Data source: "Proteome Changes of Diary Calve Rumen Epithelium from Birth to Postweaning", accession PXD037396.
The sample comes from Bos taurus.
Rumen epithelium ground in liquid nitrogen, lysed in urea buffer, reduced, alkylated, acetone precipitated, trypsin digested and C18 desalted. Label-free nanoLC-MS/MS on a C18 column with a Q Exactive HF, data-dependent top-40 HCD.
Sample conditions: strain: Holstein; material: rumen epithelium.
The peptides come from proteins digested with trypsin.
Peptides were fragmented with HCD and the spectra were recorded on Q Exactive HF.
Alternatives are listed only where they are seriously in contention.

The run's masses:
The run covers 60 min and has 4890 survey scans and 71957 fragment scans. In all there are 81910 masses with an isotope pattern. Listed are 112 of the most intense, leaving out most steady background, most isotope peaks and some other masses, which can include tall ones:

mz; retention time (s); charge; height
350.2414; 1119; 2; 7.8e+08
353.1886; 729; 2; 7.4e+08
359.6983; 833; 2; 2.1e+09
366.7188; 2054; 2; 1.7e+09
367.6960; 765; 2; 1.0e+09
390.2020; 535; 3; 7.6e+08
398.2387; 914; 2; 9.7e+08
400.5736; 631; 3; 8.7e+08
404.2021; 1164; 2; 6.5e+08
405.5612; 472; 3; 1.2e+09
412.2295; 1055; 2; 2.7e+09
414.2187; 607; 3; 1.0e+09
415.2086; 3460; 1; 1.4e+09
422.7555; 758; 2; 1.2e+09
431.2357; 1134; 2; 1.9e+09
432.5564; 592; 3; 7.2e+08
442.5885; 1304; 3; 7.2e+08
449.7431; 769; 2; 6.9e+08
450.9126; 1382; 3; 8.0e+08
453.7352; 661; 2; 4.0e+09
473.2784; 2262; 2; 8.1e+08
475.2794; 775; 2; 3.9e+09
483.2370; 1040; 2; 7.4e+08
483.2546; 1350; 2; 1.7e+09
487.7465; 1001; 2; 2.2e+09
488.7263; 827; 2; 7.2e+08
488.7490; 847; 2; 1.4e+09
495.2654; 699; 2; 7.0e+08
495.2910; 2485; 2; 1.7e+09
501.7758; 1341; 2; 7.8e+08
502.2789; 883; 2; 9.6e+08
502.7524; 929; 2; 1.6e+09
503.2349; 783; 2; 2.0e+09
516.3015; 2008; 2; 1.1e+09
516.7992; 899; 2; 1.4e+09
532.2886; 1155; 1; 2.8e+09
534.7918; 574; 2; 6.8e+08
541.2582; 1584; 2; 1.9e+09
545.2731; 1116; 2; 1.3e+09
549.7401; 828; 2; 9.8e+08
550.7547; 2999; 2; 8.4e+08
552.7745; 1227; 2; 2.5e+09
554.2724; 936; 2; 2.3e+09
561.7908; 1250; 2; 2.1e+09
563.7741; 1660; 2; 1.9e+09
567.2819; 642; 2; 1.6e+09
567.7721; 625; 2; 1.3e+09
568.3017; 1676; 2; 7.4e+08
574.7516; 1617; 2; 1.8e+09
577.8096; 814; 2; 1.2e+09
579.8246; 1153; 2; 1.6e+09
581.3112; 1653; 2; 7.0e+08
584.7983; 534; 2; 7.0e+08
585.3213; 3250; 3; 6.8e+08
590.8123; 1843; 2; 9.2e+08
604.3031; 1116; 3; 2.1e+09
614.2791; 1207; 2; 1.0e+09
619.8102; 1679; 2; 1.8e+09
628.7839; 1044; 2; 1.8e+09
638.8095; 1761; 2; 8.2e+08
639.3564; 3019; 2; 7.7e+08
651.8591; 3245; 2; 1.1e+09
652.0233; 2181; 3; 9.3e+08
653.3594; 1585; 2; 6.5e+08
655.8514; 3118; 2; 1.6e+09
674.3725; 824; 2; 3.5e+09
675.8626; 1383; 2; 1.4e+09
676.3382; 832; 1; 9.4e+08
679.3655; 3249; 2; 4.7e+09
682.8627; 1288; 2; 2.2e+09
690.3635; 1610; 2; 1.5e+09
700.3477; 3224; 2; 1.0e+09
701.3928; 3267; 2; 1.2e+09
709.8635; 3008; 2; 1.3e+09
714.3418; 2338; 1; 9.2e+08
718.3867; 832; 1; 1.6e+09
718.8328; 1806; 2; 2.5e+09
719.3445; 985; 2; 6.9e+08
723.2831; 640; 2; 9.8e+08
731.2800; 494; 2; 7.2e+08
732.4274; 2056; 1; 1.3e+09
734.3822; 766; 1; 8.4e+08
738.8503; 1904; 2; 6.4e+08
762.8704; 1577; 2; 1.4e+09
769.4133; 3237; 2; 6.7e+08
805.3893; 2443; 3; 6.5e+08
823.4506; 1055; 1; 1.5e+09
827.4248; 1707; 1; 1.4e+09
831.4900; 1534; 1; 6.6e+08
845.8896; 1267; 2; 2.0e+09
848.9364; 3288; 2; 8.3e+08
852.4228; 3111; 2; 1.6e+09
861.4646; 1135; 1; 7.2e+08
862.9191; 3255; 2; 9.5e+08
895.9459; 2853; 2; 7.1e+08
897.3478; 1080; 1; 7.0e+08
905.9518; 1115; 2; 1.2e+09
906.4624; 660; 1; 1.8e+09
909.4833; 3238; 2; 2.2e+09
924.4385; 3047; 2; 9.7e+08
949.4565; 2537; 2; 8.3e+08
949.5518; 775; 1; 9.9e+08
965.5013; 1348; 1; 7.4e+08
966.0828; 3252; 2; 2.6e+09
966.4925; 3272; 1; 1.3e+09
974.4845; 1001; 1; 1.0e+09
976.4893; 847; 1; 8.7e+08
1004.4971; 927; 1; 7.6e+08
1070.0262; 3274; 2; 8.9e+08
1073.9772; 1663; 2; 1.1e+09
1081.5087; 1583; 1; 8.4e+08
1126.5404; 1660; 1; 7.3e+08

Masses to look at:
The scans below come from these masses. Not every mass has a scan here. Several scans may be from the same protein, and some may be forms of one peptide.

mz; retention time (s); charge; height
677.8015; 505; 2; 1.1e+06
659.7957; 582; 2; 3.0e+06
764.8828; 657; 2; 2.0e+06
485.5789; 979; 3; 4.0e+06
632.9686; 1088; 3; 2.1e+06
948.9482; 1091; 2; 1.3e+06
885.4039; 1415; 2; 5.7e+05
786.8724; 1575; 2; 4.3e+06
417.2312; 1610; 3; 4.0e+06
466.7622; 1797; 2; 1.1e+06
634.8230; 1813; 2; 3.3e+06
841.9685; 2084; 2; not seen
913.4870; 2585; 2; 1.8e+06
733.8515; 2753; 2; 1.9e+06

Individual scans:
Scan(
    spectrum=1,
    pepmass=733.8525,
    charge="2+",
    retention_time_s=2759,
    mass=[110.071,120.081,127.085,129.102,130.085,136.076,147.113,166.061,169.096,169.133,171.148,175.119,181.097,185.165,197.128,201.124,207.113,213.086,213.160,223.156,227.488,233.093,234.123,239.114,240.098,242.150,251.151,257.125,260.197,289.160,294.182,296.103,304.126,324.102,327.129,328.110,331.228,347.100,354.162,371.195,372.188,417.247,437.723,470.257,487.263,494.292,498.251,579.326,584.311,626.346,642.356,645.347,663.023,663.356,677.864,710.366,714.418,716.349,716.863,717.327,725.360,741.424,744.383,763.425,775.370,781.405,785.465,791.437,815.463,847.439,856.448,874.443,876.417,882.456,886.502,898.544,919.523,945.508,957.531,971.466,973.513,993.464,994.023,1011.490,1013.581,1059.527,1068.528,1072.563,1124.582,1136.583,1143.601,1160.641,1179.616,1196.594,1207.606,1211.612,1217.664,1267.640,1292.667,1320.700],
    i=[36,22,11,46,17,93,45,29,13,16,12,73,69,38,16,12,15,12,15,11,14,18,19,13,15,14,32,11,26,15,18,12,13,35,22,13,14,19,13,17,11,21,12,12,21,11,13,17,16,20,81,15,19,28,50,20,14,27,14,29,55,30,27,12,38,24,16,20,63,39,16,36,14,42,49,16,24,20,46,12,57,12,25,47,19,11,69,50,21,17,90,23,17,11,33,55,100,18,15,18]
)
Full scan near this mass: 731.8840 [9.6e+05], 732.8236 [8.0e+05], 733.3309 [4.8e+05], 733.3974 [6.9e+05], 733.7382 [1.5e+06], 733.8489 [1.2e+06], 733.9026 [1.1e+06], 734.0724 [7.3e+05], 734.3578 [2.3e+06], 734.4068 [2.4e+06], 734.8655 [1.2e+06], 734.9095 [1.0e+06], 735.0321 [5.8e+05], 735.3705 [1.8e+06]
What each peak is: 175.119 (y1), 417.247 (y3), 645.347 (y5), 815.463 (y7), 886.502 (y8), 957.531 (y9), 1072.563 (y10), 1143.601 (y11), 324.102 (b2), 741.424 (y6-NH3), 296.103 (a2), 242.150 (AGL internal), 347.100 (C(+57.02)AD internal), 136.076 (immonium Y)
Top hit: YC(+57.02)ADAAGLLDLER (99%)
Likely also present: QQSLETAMSFVAR, charge 2, m/z 734.36; its peaks: 257.125 (b2), 579.326 (y5), 710.366 (y6), 781.405 (y7), 882.456 (y8), 1011.490 (y9), 1124.582 (y10), 1211.612 (y11)

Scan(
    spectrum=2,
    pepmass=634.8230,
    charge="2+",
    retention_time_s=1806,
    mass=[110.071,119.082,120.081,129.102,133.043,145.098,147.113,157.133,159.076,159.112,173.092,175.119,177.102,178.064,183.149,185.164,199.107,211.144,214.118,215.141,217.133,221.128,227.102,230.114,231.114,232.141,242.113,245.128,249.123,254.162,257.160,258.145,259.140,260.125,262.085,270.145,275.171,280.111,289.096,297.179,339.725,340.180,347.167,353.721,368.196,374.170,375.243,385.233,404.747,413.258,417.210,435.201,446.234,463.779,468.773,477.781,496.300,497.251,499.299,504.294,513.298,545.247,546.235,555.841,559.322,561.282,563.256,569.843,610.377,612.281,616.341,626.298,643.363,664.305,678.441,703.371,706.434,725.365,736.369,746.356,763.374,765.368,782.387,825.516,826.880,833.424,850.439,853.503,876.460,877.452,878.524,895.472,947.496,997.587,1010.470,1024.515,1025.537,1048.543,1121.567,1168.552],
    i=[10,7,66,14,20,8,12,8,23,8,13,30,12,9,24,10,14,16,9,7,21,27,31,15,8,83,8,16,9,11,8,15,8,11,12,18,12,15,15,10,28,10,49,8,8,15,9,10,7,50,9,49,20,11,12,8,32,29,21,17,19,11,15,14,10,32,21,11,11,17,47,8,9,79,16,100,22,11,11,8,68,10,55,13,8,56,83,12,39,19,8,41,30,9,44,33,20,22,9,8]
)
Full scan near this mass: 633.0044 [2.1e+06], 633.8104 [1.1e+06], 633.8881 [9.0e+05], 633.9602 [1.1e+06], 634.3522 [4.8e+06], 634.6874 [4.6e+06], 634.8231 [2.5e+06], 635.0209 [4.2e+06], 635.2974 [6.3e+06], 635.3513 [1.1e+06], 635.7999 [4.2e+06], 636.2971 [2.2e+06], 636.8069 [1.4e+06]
What each peak is: 175.119 (y1), 497.251 (y4), 612.281 (y5), 725.365 (y6), 782.387 (y7), 895.472 (y8), 1024.515 (y9), 1121.567 (y10), 561.282 (y10^2), 245.128 (b2), 374.170 (b3), 765.368 (y7-NH3), 877.452 (y8-H2O), 217.133 (a2), 110.071 (immonium H), 120.081 (immonium F)
Top hit: FPELGLDGHQR (99%)
Likely also present: RPNKPLFTALVTQC(+57.02)QK, charge 3, m/z 634.35; its peaks: 147.113 (y1), 254.162 (b2), 275.171 (y2), 435.201 (y3), 496.300 (b4), 563.256 (y4), 664.305 (y5), 706.434 (b6), 763.374 (y6), 853.503 (b7), 876.460 (y7), 947.496 (y8), 1048.543 (y9)

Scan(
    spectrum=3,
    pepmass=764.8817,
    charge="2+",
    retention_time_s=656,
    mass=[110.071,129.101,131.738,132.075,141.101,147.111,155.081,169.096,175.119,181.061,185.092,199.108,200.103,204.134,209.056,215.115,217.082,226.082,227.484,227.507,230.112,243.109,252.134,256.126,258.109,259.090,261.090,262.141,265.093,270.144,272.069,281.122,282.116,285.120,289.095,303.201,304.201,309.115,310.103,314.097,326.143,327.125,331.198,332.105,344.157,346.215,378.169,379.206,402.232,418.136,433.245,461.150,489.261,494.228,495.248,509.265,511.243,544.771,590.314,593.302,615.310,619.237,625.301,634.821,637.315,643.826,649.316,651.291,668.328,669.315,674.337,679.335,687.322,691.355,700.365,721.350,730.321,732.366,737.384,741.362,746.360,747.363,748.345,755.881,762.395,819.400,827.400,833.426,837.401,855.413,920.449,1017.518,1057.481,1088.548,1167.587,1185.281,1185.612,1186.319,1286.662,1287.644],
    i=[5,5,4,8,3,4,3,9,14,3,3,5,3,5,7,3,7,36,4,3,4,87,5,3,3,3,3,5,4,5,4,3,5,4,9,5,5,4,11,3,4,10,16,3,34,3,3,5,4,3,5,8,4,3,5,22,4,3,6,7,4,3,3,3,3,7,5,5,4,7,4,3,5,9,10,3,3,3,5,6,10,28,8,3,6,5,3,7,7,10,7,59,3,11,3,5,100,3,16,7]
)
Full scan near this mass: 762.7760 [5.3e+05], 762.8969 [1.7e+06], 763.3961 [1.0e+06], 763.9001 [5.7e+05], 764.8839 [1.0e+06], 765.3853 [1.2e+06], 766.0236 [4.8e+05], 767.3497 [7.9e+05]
What each peak is: 147.111 (y1), 331.198 (y3), 402.232 (y4), 489.261 (y5), 590.314 (y6), 691.355 (y7), 762.395 (y8), 833.426 (y9), 920.449 (y10), 1017.518 (y11), 509.265 (y11^2), 1088.548 (y12), 544.771 (y12^2), 1185.612 (y13), 593.302 (y13^2), 1286.662 (y14), 643.826 (y14^2), 243.109 (b2), 344.157 (b3), 129.101 (y1-H2O), 674.337 (y7-NH3), 1167.587 (y13-H2O), 634.821 (y14-H2O^2), 226.082 (b2-NH3), 326.143 (b3-H2O), 327.125 (b3-NH3), 494.228 (b5-H2O), 215.115 (a2), 755.881 (precursor-H2O^2), 141.101 (PA-CO internal), 169.096 (PA internal), 185.092 (PS internal), 199.108 (TP internal), 230.112 (QT internal), 252.134 (TPA-H2O internal), 256.126 (APS internal), 270.144 (TPA internal)
Top hit: NQTPAPSAATTSAPSK (99%)

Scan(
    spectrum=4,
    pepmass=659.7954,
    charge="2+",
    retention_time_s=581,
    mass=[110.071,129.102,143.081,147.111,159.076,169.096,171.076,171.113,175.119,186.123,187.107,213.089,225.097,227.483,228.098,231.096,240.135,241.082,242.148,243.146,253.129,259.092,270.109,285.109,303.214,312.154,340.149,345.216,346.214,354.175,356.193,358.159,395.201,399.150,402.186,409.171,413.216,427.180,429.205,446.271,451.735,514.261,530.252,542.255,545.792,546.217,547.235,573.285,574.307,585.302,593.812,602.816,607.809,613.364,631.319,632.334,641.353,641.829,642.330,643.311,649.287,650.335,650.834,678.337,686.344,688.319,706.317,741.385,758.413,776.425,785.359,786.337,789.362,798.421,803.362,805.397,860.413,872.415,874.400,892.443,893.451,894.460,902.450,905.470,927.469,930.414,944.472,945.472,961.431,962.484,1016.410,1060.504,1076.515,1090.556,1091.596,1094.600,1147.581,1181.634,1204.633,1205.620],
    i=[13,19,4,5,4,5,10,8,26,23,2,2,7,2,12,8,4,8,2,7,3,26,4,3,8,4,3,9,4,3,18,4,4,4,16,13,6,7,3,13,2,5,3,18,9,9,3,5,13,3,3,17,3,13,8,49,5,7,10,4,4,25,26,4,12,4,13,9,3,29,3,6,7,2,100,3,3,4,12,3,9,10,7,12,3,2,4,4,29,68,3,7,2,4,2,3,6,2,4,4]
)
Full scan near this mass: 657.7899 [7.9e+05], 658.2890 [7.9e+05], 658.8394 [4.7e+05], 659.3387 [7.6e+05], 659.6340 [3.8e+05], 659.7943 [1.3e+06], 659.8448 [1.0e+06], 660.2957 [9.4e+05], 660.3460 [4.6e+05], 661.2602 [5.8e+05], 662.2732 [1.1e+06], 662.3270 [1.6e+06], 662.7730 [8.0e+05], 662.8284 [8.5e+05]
What each peak is: 175.119 (y1), 649.287 (y7), 706.317 (y8), 803.362 (y9), 402.186 (y9^2), 874.400 (y10), 961.431 (y11), 1060.504 (y12), 259.092 (b2), 358.159 (b3), 785.359 (y9-H2O), 786.337 (y9-NH3), 241.082 (b2-H2O), 340.149 (b3-H2O), 427.180 (b4-H2O), 231.096 (a2)
Top hit: EEVSAPGGGSGSER (99%)

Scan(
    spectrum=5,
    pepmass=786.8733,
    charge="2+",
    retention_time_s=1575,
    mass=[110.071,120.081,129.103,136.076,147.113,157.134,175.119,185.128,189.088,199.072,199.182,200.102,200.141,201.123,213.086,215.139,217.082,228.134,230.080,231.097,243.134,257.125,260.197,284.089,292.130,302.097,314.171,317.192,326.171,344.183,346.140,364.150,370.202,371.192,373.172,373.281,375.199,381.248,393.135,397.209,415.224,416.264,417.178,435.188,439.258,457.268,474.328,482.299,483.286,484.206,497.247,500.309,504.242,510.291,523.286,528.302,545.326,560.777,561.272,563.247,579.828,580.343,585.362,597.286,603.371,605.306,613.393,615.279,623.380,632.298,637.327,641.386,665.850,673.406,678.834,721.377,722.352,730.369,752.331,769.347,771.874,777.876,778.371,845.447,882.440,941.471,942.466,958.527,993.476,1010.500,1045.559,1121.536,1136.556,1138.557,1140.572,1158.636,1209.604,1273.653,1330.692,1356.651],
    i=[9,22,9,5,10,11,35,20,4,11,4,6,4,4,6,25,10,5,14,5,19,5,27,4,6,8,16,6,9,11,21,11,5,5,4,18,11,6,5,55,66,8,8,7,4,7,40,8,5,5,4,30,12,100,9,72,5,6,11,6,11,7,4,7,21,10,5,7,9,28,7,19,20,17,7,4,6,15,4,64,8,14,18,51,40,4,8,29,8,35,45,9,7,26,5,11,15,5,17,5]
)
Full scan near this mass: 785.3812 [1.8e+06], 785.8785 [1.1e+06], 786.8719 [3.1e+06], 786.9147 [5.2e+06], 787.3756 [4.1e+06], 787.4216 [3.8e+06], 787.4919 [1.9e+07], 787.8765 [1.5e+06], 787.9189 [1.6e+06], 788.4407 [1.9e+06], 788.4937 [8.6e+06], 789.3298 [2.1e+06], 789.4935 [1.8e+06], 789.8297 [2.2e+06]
What each peak is: 175.119 (y1), 375.199 (y3), 504.242 (y4), 632.298 (y5), 769.347 (y6), 882.440 (y7), 1010.500 (y8), 1138.557 (y9), 1209.604 (y10), 605.306 (y10^2), 1356.651 (y11), 678.834 (y11^2), 722.352 (y12^2), 217.082 (b2), 364.150 (b3), 435.188 (b4), 563.247 (b5), 615.279 (y5-NH3), 752.331 (y6-NH3), 993.476 (y8-NH3), 497.247 (y8-NH3^2), 1121.536 (y9-NH3), 560.777 (y9-H2O^2), 561.272 (y9-NH3^2), 199.072 (b2-H2O), 346.140 (b3-H2O), 417.178 (b4-H2O), 189.088 (a2), 777.876 (precursor-H2O^2), 778.371 (precursor-NH3^2), 110.071 (immonium H), 120.081 (immonium F)
Top hit: ESFAQQLHQEAER (99%)

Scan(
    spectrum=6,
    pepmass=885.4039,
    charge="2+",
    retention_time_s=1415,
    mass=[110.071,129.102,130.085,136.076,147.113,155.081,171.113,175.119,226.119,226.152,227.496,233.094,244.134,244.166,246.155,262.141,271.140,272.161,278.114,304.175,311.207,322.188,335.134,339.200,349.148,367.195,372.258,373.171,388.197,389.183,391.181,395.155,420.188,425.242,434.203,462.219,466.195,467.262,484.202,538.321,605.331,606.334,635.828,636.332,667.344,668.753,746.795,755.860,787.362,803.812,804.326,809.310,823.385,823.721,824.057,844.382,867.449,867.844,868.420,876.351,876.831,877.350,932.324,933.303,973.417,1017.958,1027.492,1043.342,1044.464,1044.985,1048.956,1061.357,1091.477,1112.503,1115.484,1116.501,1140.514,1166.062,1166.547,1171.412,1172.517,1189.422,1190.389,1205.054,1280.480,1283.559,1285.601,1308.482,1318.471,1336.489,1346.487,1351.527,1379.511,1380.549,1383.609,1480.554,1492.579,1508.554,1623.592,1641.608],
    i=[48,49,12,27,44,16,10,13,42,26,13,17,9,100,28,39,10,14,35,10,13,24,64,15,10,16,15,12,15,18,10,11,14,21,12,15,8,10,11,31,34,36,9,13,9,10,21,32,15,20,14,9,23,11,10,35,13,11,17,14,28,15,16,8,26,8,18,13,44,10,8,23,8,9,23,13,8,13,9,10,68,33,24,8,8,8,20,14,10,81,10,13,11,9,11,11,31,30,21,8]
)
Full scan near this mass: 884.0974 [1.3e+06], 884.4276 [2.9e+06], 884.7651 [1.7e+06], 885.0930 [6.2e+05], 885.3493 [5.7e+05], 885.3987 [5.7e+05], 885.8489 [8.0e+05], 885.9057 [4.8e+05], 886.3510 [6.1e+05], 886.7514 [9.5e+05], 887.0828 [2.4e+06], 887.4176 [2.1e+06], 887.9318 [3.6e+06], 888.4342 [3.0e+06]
What each peak is: 175.119 (y1), 246.155 (y2), 787.362 (y7), 844.382 (y8), 973.417 (y9), 1044.464 (y10), 1115.484 (y11), 1172.517 (y12), 1285.601 (y13), 755.860 (y16^2), 484.202 (b5), 395.155 (b4-H2O), 466.195 (b5-H2O)
Top hit: EEPGALGAAEGPAEEDAR at M+1 (99%)

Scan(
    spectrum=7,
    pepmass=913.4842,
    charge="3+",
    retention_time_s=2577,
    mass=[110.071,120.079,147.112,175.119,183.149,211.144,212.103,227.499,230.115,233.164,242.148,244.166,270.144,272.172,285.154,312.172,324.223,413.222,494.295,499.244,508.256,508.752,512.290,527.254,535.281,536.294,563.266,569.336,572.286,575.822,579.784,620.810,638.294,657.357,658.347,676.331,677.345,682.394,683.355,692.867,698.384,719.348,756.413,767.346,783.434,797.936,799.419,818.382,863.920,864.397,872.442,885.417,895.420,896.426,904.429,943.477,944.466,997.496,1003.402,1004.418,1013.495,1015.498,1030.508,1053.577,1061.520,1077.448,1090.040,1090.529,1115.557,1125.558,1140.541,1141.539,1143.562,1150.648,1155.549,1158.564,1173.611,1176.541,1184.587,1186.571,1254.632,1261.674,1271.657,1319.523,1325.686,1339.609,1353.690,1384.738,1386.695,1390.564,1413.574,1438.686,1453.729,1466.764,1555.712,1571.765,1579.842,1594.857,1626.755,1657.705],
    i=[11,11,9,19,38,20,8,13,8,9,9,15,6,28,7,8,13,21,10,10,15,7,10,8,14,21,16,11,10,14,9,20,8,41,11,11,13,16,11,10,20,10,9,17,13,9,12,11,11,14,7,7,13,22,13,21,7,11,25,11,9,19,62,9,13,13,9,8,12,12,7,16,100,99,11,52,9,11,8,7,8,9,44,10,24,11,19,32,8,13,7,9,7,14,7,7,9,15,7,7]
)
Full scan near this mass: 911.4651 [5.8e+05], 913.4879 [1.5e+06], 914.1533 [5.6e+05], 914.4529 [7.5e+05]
What each peak is: 175.119 (y1), 312.172 (y2), 413.222 (y3), 512.290 (y4), 682.394 (y6), 783.434 (y7), 943.477 (y8), 1030.508 (y9), 1158.564 (y10), 579.784 (y10^2), 1271.657 (y11), 1384.738 (y12), 692.867 (y12^2), 1594.857 (y14), 797.936 (y14^2), 569.336 (b5), 698.384 (b6), 799.419 (b7), 1015.498 (b9), 508.256 (b9^2), 1143.562 (b10), 572.286 (b10^2), 620.810 (b11^2), 1353.690 (b12), 677.345 (b12^2), 1466.764 (b13), 1579.842 (b14), 1013.495 (y9-NH3), 1140.541 (y10-H2O), 1141.539 (y10-NH3), 1254.632 (y11-NH3), 896.426 (b8-H2O), 997.496 (b9-H2O), 499.244 (b9-H2O^2), 1125.558 (b10-H2O), 563.266 (b10-H2O^2), 1115.557 (a10), 183.149 (PI-CO internal), 211.144 (PI internal), 242.148 (LQ internal), 110.071 (immonium H)
Top hit: RLEGIETDTQPILLQSC(+57.02)TGLVTHR at M+1 (99%)

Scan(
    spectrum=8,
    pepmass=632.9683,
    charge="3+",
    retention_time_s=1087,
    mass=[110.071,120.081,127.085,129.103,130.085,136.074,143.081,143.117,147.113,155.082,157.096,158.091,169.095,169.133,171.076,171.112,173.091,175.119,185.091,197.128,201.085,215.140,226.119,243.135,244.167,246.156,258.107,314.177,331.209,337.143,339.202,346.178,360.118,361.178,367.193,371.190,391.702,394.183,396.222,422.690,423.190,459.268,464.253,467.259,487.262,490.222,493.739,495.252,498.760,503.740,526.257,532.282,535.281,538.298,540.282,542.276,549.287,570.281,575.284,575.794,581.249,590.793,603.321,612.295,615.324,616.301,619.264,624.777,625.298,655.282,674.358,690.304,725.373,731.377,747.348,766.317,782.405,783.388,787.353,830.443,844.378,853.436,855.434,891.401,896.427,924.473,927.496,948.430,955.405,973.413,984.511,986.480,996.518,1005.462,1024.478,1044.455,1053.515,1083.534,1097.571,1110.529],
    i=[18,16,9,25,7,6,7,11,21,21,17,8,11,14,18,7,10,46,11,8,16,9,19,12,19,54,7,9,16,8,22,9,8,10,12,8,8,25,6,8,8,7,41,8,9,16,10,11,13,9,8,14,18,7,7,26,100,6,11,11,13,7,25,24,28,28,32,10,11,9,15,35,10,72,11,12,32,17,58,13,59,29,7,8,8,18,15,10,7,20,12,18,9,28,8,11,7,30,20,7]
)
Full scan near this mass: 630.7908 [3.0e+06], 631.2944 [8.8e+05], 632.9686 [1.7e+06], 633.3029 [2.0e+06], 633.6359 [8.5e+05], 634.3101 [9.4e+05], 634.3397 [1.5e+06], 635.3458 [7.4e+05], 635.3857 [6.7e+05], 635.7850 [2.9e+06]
What each peak is: 175.119 (y1), 246.156 (y2), 361.178 (y3), 490.222 (y4), 619.264 (y5), 690.304 (y6), 787.353 (y7), 394.183 (y7^2), 844.378 (y8), 422.690 (y8^2), 973.413 (y9), 1044.455 (y10), 612.295 (b6), 725.373 (b7), 782.405 (b8), 391.702 (b8^2), 853.436 (b9), 924.473 (b10), 1053.515 (b11), 1110.529 (b12), 158.091 (y1-NH3), 337.143 (y6-NH3^2), 955.405 (y9-H2O), 747.348 (y16-NH3^2), 185.091 (b3-H2O^2), 226.119 (PGA internal), 258.107 (AEG internal), 339.202 (PGAL internal), 396.222 (PGALG internal), 467.259 (PGALGA internal), 423.190 (y8^2 isotope)
Top hit: KEEPGALGAAEGPAEEDAR (99%)

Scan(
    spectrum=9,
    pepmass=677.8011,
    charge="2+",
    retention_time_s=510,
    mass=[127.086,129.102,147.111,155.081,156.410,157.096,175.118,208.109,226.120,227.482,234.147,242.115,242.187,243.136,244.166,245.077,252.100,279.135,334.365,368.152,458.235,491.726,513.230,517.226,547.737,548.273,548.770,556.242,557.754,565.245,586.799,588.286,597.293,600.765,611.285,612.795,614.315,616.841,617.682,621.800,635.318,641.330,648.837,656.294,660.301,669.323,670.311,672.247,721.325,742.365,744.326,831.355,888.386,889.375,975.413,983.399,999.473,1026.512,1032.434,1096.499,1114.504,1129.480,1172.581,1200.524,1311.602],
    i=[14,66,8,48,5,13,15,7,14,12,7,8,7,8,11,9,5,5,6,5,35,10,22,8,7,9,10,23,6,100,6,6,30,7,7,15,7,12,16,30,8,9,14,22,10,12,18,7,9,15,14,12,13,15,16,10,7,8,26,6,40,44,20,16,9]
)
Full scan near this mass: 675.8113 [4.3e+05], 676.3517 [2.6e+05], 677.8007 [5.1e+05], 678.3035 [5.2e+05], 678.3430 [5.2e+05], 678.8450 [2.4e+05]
What each peak is: 175.118 (y1), 458.235 (y4), 744.326 (y8), 831.355 (y9), 888.386 (y10), 975.413 (y11), 1032.434 (y12), 1129.480 (y13), 565.245 (y13^2), 1200.524 (y14), 600.765 (y14^2), 155.081 (b2), 226.120 (b3), 611.285 (b8), 556.242 (y5-NH3), 208.109 (b3-H2O), 127.086 (a2), 242.115 (PGS internal)
Top hit: GPAPGSGSGGGDGPER (99%)

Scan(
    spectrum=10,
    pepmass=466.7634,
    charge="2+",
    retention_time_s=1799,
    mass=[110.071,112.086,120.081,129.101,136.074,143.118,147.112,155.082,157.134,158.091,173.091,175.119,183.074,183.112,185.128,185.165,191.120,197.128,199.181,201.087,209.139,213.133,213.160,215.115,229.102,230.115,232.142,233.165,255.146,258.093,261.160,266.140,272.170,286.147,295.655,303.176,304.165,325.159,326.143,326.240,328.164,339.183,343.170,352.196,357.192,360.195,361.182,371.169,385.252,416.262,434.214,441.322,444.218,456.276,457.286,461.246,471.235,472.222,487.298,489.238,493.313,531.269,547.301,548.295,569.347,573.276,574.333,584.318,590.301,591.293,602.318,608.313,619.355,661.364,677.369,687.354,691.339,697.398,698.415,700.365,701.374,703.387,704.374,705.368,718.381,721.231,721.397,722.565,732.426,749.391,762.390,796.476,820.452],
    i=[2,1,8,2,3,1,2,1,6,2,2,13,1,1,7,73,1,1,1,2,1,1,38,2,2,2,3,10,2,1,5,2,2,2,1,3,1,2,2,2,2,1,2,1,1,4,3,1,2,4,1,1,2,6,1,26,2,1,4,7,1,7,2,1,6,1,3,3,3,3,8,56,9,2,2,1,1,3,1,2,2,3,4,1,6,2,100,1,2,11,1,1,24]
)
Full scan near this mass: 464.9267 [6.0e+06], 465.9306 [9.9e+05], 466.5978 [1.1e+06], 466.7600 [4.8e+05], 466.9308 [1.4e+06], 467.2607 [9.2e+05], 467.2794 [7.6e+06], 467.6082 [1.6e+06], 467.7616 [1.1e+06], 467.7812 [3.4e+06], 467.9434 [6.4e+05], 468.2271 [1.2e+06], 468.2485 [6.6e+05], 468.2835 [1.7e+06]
What each peak is: 175.119 (y1), 272.170 (y2), 385.252 (y3), 619.355 (y5), 201.087 (b2), 661.364 (b6), 158.091 (y1-NH3), 255.146 (y2-NH3), 183.074 (b2-H2O), 173.091 (a2), 112.086 (immonium R-NH3), 136.074 (immonium Y)
Top hit: EAIYALPR (45%)
Likely also present: IVIFTQGR, charge 2, m/z 467.28; its peaks: 213.160 (b2), 232.142 (y2), 326.240 (b3), 461.246 (y4), 608.313 (y5), 721.397 (y6)

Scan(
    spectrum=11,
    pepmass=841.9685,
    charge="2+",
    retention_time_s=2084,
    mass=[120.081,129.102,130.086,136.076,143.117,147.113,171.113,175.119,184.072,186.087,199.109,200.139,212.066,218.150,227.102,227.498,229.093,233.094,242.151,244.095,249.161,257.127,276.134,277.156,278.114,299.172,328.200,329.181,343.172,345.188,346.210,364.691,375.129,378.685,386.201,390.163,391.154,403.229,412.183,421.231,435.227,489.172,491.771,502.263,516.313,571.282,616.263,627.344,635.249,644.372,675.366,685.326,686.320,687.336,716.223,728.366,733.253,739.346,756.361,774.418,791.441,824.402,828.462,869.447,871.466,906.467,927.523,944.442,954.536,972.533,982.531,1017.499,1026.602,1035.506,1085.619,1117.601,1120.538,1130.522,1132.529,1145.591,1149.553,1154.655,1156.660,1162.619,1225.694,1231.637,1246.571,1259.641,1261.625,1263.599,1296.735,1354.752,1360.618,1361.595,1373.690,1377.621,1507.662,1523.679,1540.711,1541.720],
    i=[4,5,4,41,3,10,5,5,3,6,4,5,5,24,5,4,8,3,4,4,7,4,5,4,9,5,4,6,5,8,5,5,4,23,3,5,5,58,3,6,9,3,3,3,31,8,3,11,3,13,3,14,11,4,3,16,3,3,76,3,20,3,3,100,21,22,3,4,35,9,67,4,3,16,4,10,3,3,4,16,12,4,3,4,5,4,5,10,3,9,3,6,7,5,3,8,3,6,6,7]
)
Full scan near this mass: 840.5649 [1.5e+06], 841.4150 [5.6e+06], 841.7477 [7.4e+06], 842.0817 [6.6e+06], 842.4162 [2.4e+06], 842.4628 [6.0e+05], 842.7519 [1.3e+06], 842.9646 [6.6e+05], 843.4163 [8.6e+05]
What each peak is: 147.113 (y1), 675.366 (y7), 972.533 (y10), 1085.619 (y11), 1156.660 (y12), 1354.752 (y14), 171.113 (b2), 242.151 (b3), 329.181 (b4), 129.102 (y1-H2O), 130.086 (y1-NH3), 954.536 (y10-H2O), 143.117 (a2)
Top hit: GLASPTAITPVASPVSSK (90%)
Likely also present: TSRPENAIIYNNNEDFQIGQAK, charge 3, m/z 841.41; its peaks: 218.150 (y2), 345.188 (b3), 346.210 (y3), 403.229 (y4), 516.313 (y5), 571.282 (b5), 644.372 (y6), 685.326 (b6), 756.361 (b7), 791.441 (y7), 869.447 (b8), 906.467 (y8), 982.531 (b9), 1035.506 (y9), 1145.591 (b10), 1149.553 (y10), 1259.641 (b11), 1263.599 (y11), 1540.711 (y13)

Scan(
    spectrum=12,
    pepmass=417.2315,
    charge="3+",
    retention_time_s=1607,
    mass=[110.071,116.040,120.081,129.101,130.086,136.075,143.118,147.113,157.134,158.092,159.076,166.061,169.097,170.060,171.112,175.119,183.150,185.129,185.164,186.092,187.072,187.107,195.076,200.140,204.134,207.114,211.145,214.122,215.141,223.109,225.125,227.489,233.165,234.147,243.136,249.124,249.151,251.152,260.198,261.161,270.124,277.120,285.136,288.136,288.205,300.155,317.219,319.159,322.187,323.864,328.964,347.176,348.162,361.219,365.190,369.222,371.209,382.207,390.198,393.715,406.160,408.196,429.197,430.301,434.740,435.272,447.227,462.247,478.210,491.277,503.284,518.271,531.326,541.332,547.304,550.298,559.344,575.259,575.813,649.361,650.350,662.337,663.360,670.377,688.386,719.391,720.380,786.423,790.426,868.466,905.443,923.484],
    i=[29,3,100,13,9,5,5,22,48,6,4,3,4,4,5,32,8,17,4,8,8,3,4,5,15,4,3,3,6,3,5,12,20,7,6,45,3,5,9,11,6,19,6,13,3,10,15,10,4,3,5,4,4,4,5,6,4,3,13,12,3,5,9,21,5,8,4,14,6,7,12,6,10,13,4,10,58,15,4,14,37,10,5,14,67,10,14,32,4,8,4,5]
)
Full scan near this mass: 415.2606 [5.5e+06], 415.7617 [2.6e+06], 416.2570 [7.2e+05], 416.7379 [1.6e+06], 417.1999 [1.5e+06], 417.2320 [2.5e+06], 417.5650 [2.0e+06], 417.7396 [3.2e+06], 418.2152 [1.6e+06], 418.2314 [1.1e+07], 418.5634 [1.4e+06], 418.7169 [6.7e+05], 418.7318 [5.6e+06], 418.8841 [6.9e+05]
What each peak is: 175.119 (y1), 288.205 (y2), 435.272 (y3), 550.298 (y4), 649.361 (y5), 786.423 (y6), 393.715 (y6^2), 923.484 (y7), 462.247 (y7^2), 575.813 (y9^2), 214.122 (b2), 158.092 (y1-NH3), 447.227 (b4-NH3), 365.190 (NLH internal), 110.071 (immonium H), 120.081 (immonium F)
Top hit: VNLHHVDFLR (99%)
Likely also present: AIFLADGK, charge 2, m/z 417.74; its peaks: 147.113 (y1), 185.129 (b2), 204.134 (y2), 319.159 (y3), 390.198 (y4), 503.284 (y5), 650.350 (y6)

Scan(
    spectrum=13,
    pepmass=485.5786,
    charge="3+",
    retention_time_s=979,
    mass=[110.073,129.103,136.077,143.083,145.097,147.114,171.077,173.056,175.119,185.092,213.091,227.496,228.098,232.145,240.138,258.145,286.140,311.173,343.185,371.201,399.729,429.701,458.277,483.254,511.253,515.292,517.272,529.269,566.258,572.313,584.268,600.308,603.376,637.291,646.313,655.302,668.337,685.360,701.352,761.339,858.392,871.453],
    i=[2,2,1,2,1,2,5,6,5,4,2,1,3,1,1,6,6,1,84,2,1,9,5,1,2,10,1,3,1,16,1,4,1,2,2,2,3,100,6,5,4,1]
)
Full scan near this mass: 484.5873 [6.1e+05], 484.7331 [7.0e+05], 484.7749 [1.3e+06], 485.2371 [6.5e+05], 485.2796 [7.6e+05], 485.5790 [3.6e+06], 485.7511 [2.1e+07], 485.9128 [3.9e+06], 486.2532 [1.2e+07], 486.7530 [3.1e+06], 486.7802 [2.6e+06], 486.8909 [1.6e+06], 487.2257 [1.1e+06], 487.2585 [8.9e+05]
What each peak is: 147.114 (y1), 371.201 (y3), 529.269 (y5), 600.308 (y6), 701.352 (y7), 871.453 (y9), 584.268 (b7), 655.302 (b8), 129.103 (y1-H2O), 511.253 (y5-H2O), 566.258 (b7-H2O), 637.291 (b8-H2O), 185.092 (a2), 110.073 (immonium H)
Top hit: DPGGVGTAVTAASHSK (90%)

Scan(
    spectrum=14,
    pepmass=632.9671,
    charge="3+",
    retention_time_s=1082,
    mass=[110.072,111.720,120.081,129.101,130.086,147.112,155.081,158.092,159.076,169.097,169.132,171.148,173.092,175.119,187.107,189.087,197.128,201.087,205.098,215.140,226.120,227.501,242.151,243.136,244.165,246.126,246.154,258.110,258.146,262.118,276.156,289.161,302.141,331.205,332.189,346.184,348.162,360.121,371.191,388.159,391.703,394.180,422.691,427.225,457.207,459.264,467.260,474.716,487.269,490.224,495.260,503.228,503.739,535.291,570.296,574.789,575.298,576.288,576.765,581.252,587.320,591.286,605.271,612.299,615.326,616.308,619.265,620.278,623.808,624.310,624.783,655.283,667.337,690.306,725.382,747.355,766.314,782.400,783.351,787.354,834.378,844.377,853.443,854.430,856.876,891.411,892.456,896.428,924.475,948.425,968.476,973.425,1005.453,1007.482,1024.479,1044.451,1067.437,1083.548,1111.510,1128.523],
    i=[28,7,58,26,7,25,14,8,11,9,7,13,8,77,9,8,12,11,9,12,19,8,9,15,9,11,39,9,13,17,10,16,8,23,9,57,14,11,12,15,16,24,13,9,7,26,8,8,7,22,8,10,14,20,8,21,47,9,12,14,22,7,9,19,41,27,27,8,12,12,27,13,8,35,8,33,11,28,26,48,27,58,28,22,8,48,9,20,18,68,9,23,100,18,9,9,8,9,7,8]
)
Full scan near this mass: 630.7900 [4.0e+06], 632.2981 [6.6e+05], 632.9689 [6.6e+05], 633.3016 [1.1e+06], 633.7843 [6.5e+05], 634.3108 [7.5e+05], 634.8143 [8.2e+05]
The same precursor as scan 8 and at about the same time. The peaks in common include scan 8's y5, y6, y7, y7^2, y8, y8^2, y9 and y10.
What each peak is: 175.119 (y1), 246.154 (y2), 490.224 (y4), 619.265 (y5), 690.306 (y6), 787.354 (y7), 394.180 (y7^2), 844.377 (y8), 422.691 (y8^2), 973.425 (y9), 1044.451 (y10), 258.146 (b2), 612.299 (b6), 725.382 (b7), 782.400 (b8), 391.703 (b8^2), 853.443 (b9), 427.225 (b9^2), 924.475 (b10), 158.092 (y1-NH3), 747.355 (y16-NH3^2), 242.151 (GAL internal), 258.110 (AEG internal), 467.260 (PGALGA internal)
Top hit: KEEPGALGAAEGPAEEDAR (99%)

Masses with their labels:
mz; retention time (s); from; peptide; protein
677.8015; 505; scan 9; GPAPGSGSGGGDGPER; FAM83H
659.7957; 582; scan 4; EEVSAPGGGSGSER; FAM83H
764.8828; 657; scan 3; NQTPAPSAATTSAPSK; DIP2B
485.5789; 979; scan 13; DPGGVGTAVTAASHSK; FAM83H
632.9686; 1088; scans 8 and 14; KEEPGALGAAEGPAEEDAR; FAM83H
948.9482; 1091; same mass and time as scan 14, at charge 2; KEEPGALGAAEGPAEEDAR; FAM83H
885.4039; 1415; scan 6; EEPGALGAAEGPAEEDAR at M+1; FAM83H
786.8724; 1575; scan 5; ESFAQQLHQEAER; FAM83H
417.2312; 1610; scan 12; VNLHHVDFLR; FAM83H
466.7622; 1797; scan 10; EAIYALPR (only a guess); SVIL, if the peptide is right
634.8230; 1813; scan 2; FPELGLDGHQR; FAM83H
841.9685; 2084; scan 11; GLASPTAITPVASPVSSK; SVIL
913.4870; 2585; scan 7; RLEGIETDTQPILLQSC(+57.02)TGLVTHR at M+1; SVIL
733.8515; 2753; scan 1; YC(+57.02)ADAAGLLDLER; ACOT2

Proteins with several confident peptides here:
- Scans 2, 4, 5, 6, 8, 9, 12, 13 and 14: 8 peptides of Family with sequence similarity 83 member H (FAM83H, A0A3Q1M4P9). These scans cover residues 389-398, 689-699, 832-847, 941-956, 965-978, 990-1002 and 1335-1353 of its 1372 residues.
- Scans 7 and 11: 2 peptides of Supervillin (SVIL, O46385). These scans cover residues 10-33 and 1202-1219 of its 2194 residues. Scan 10 may belong here too.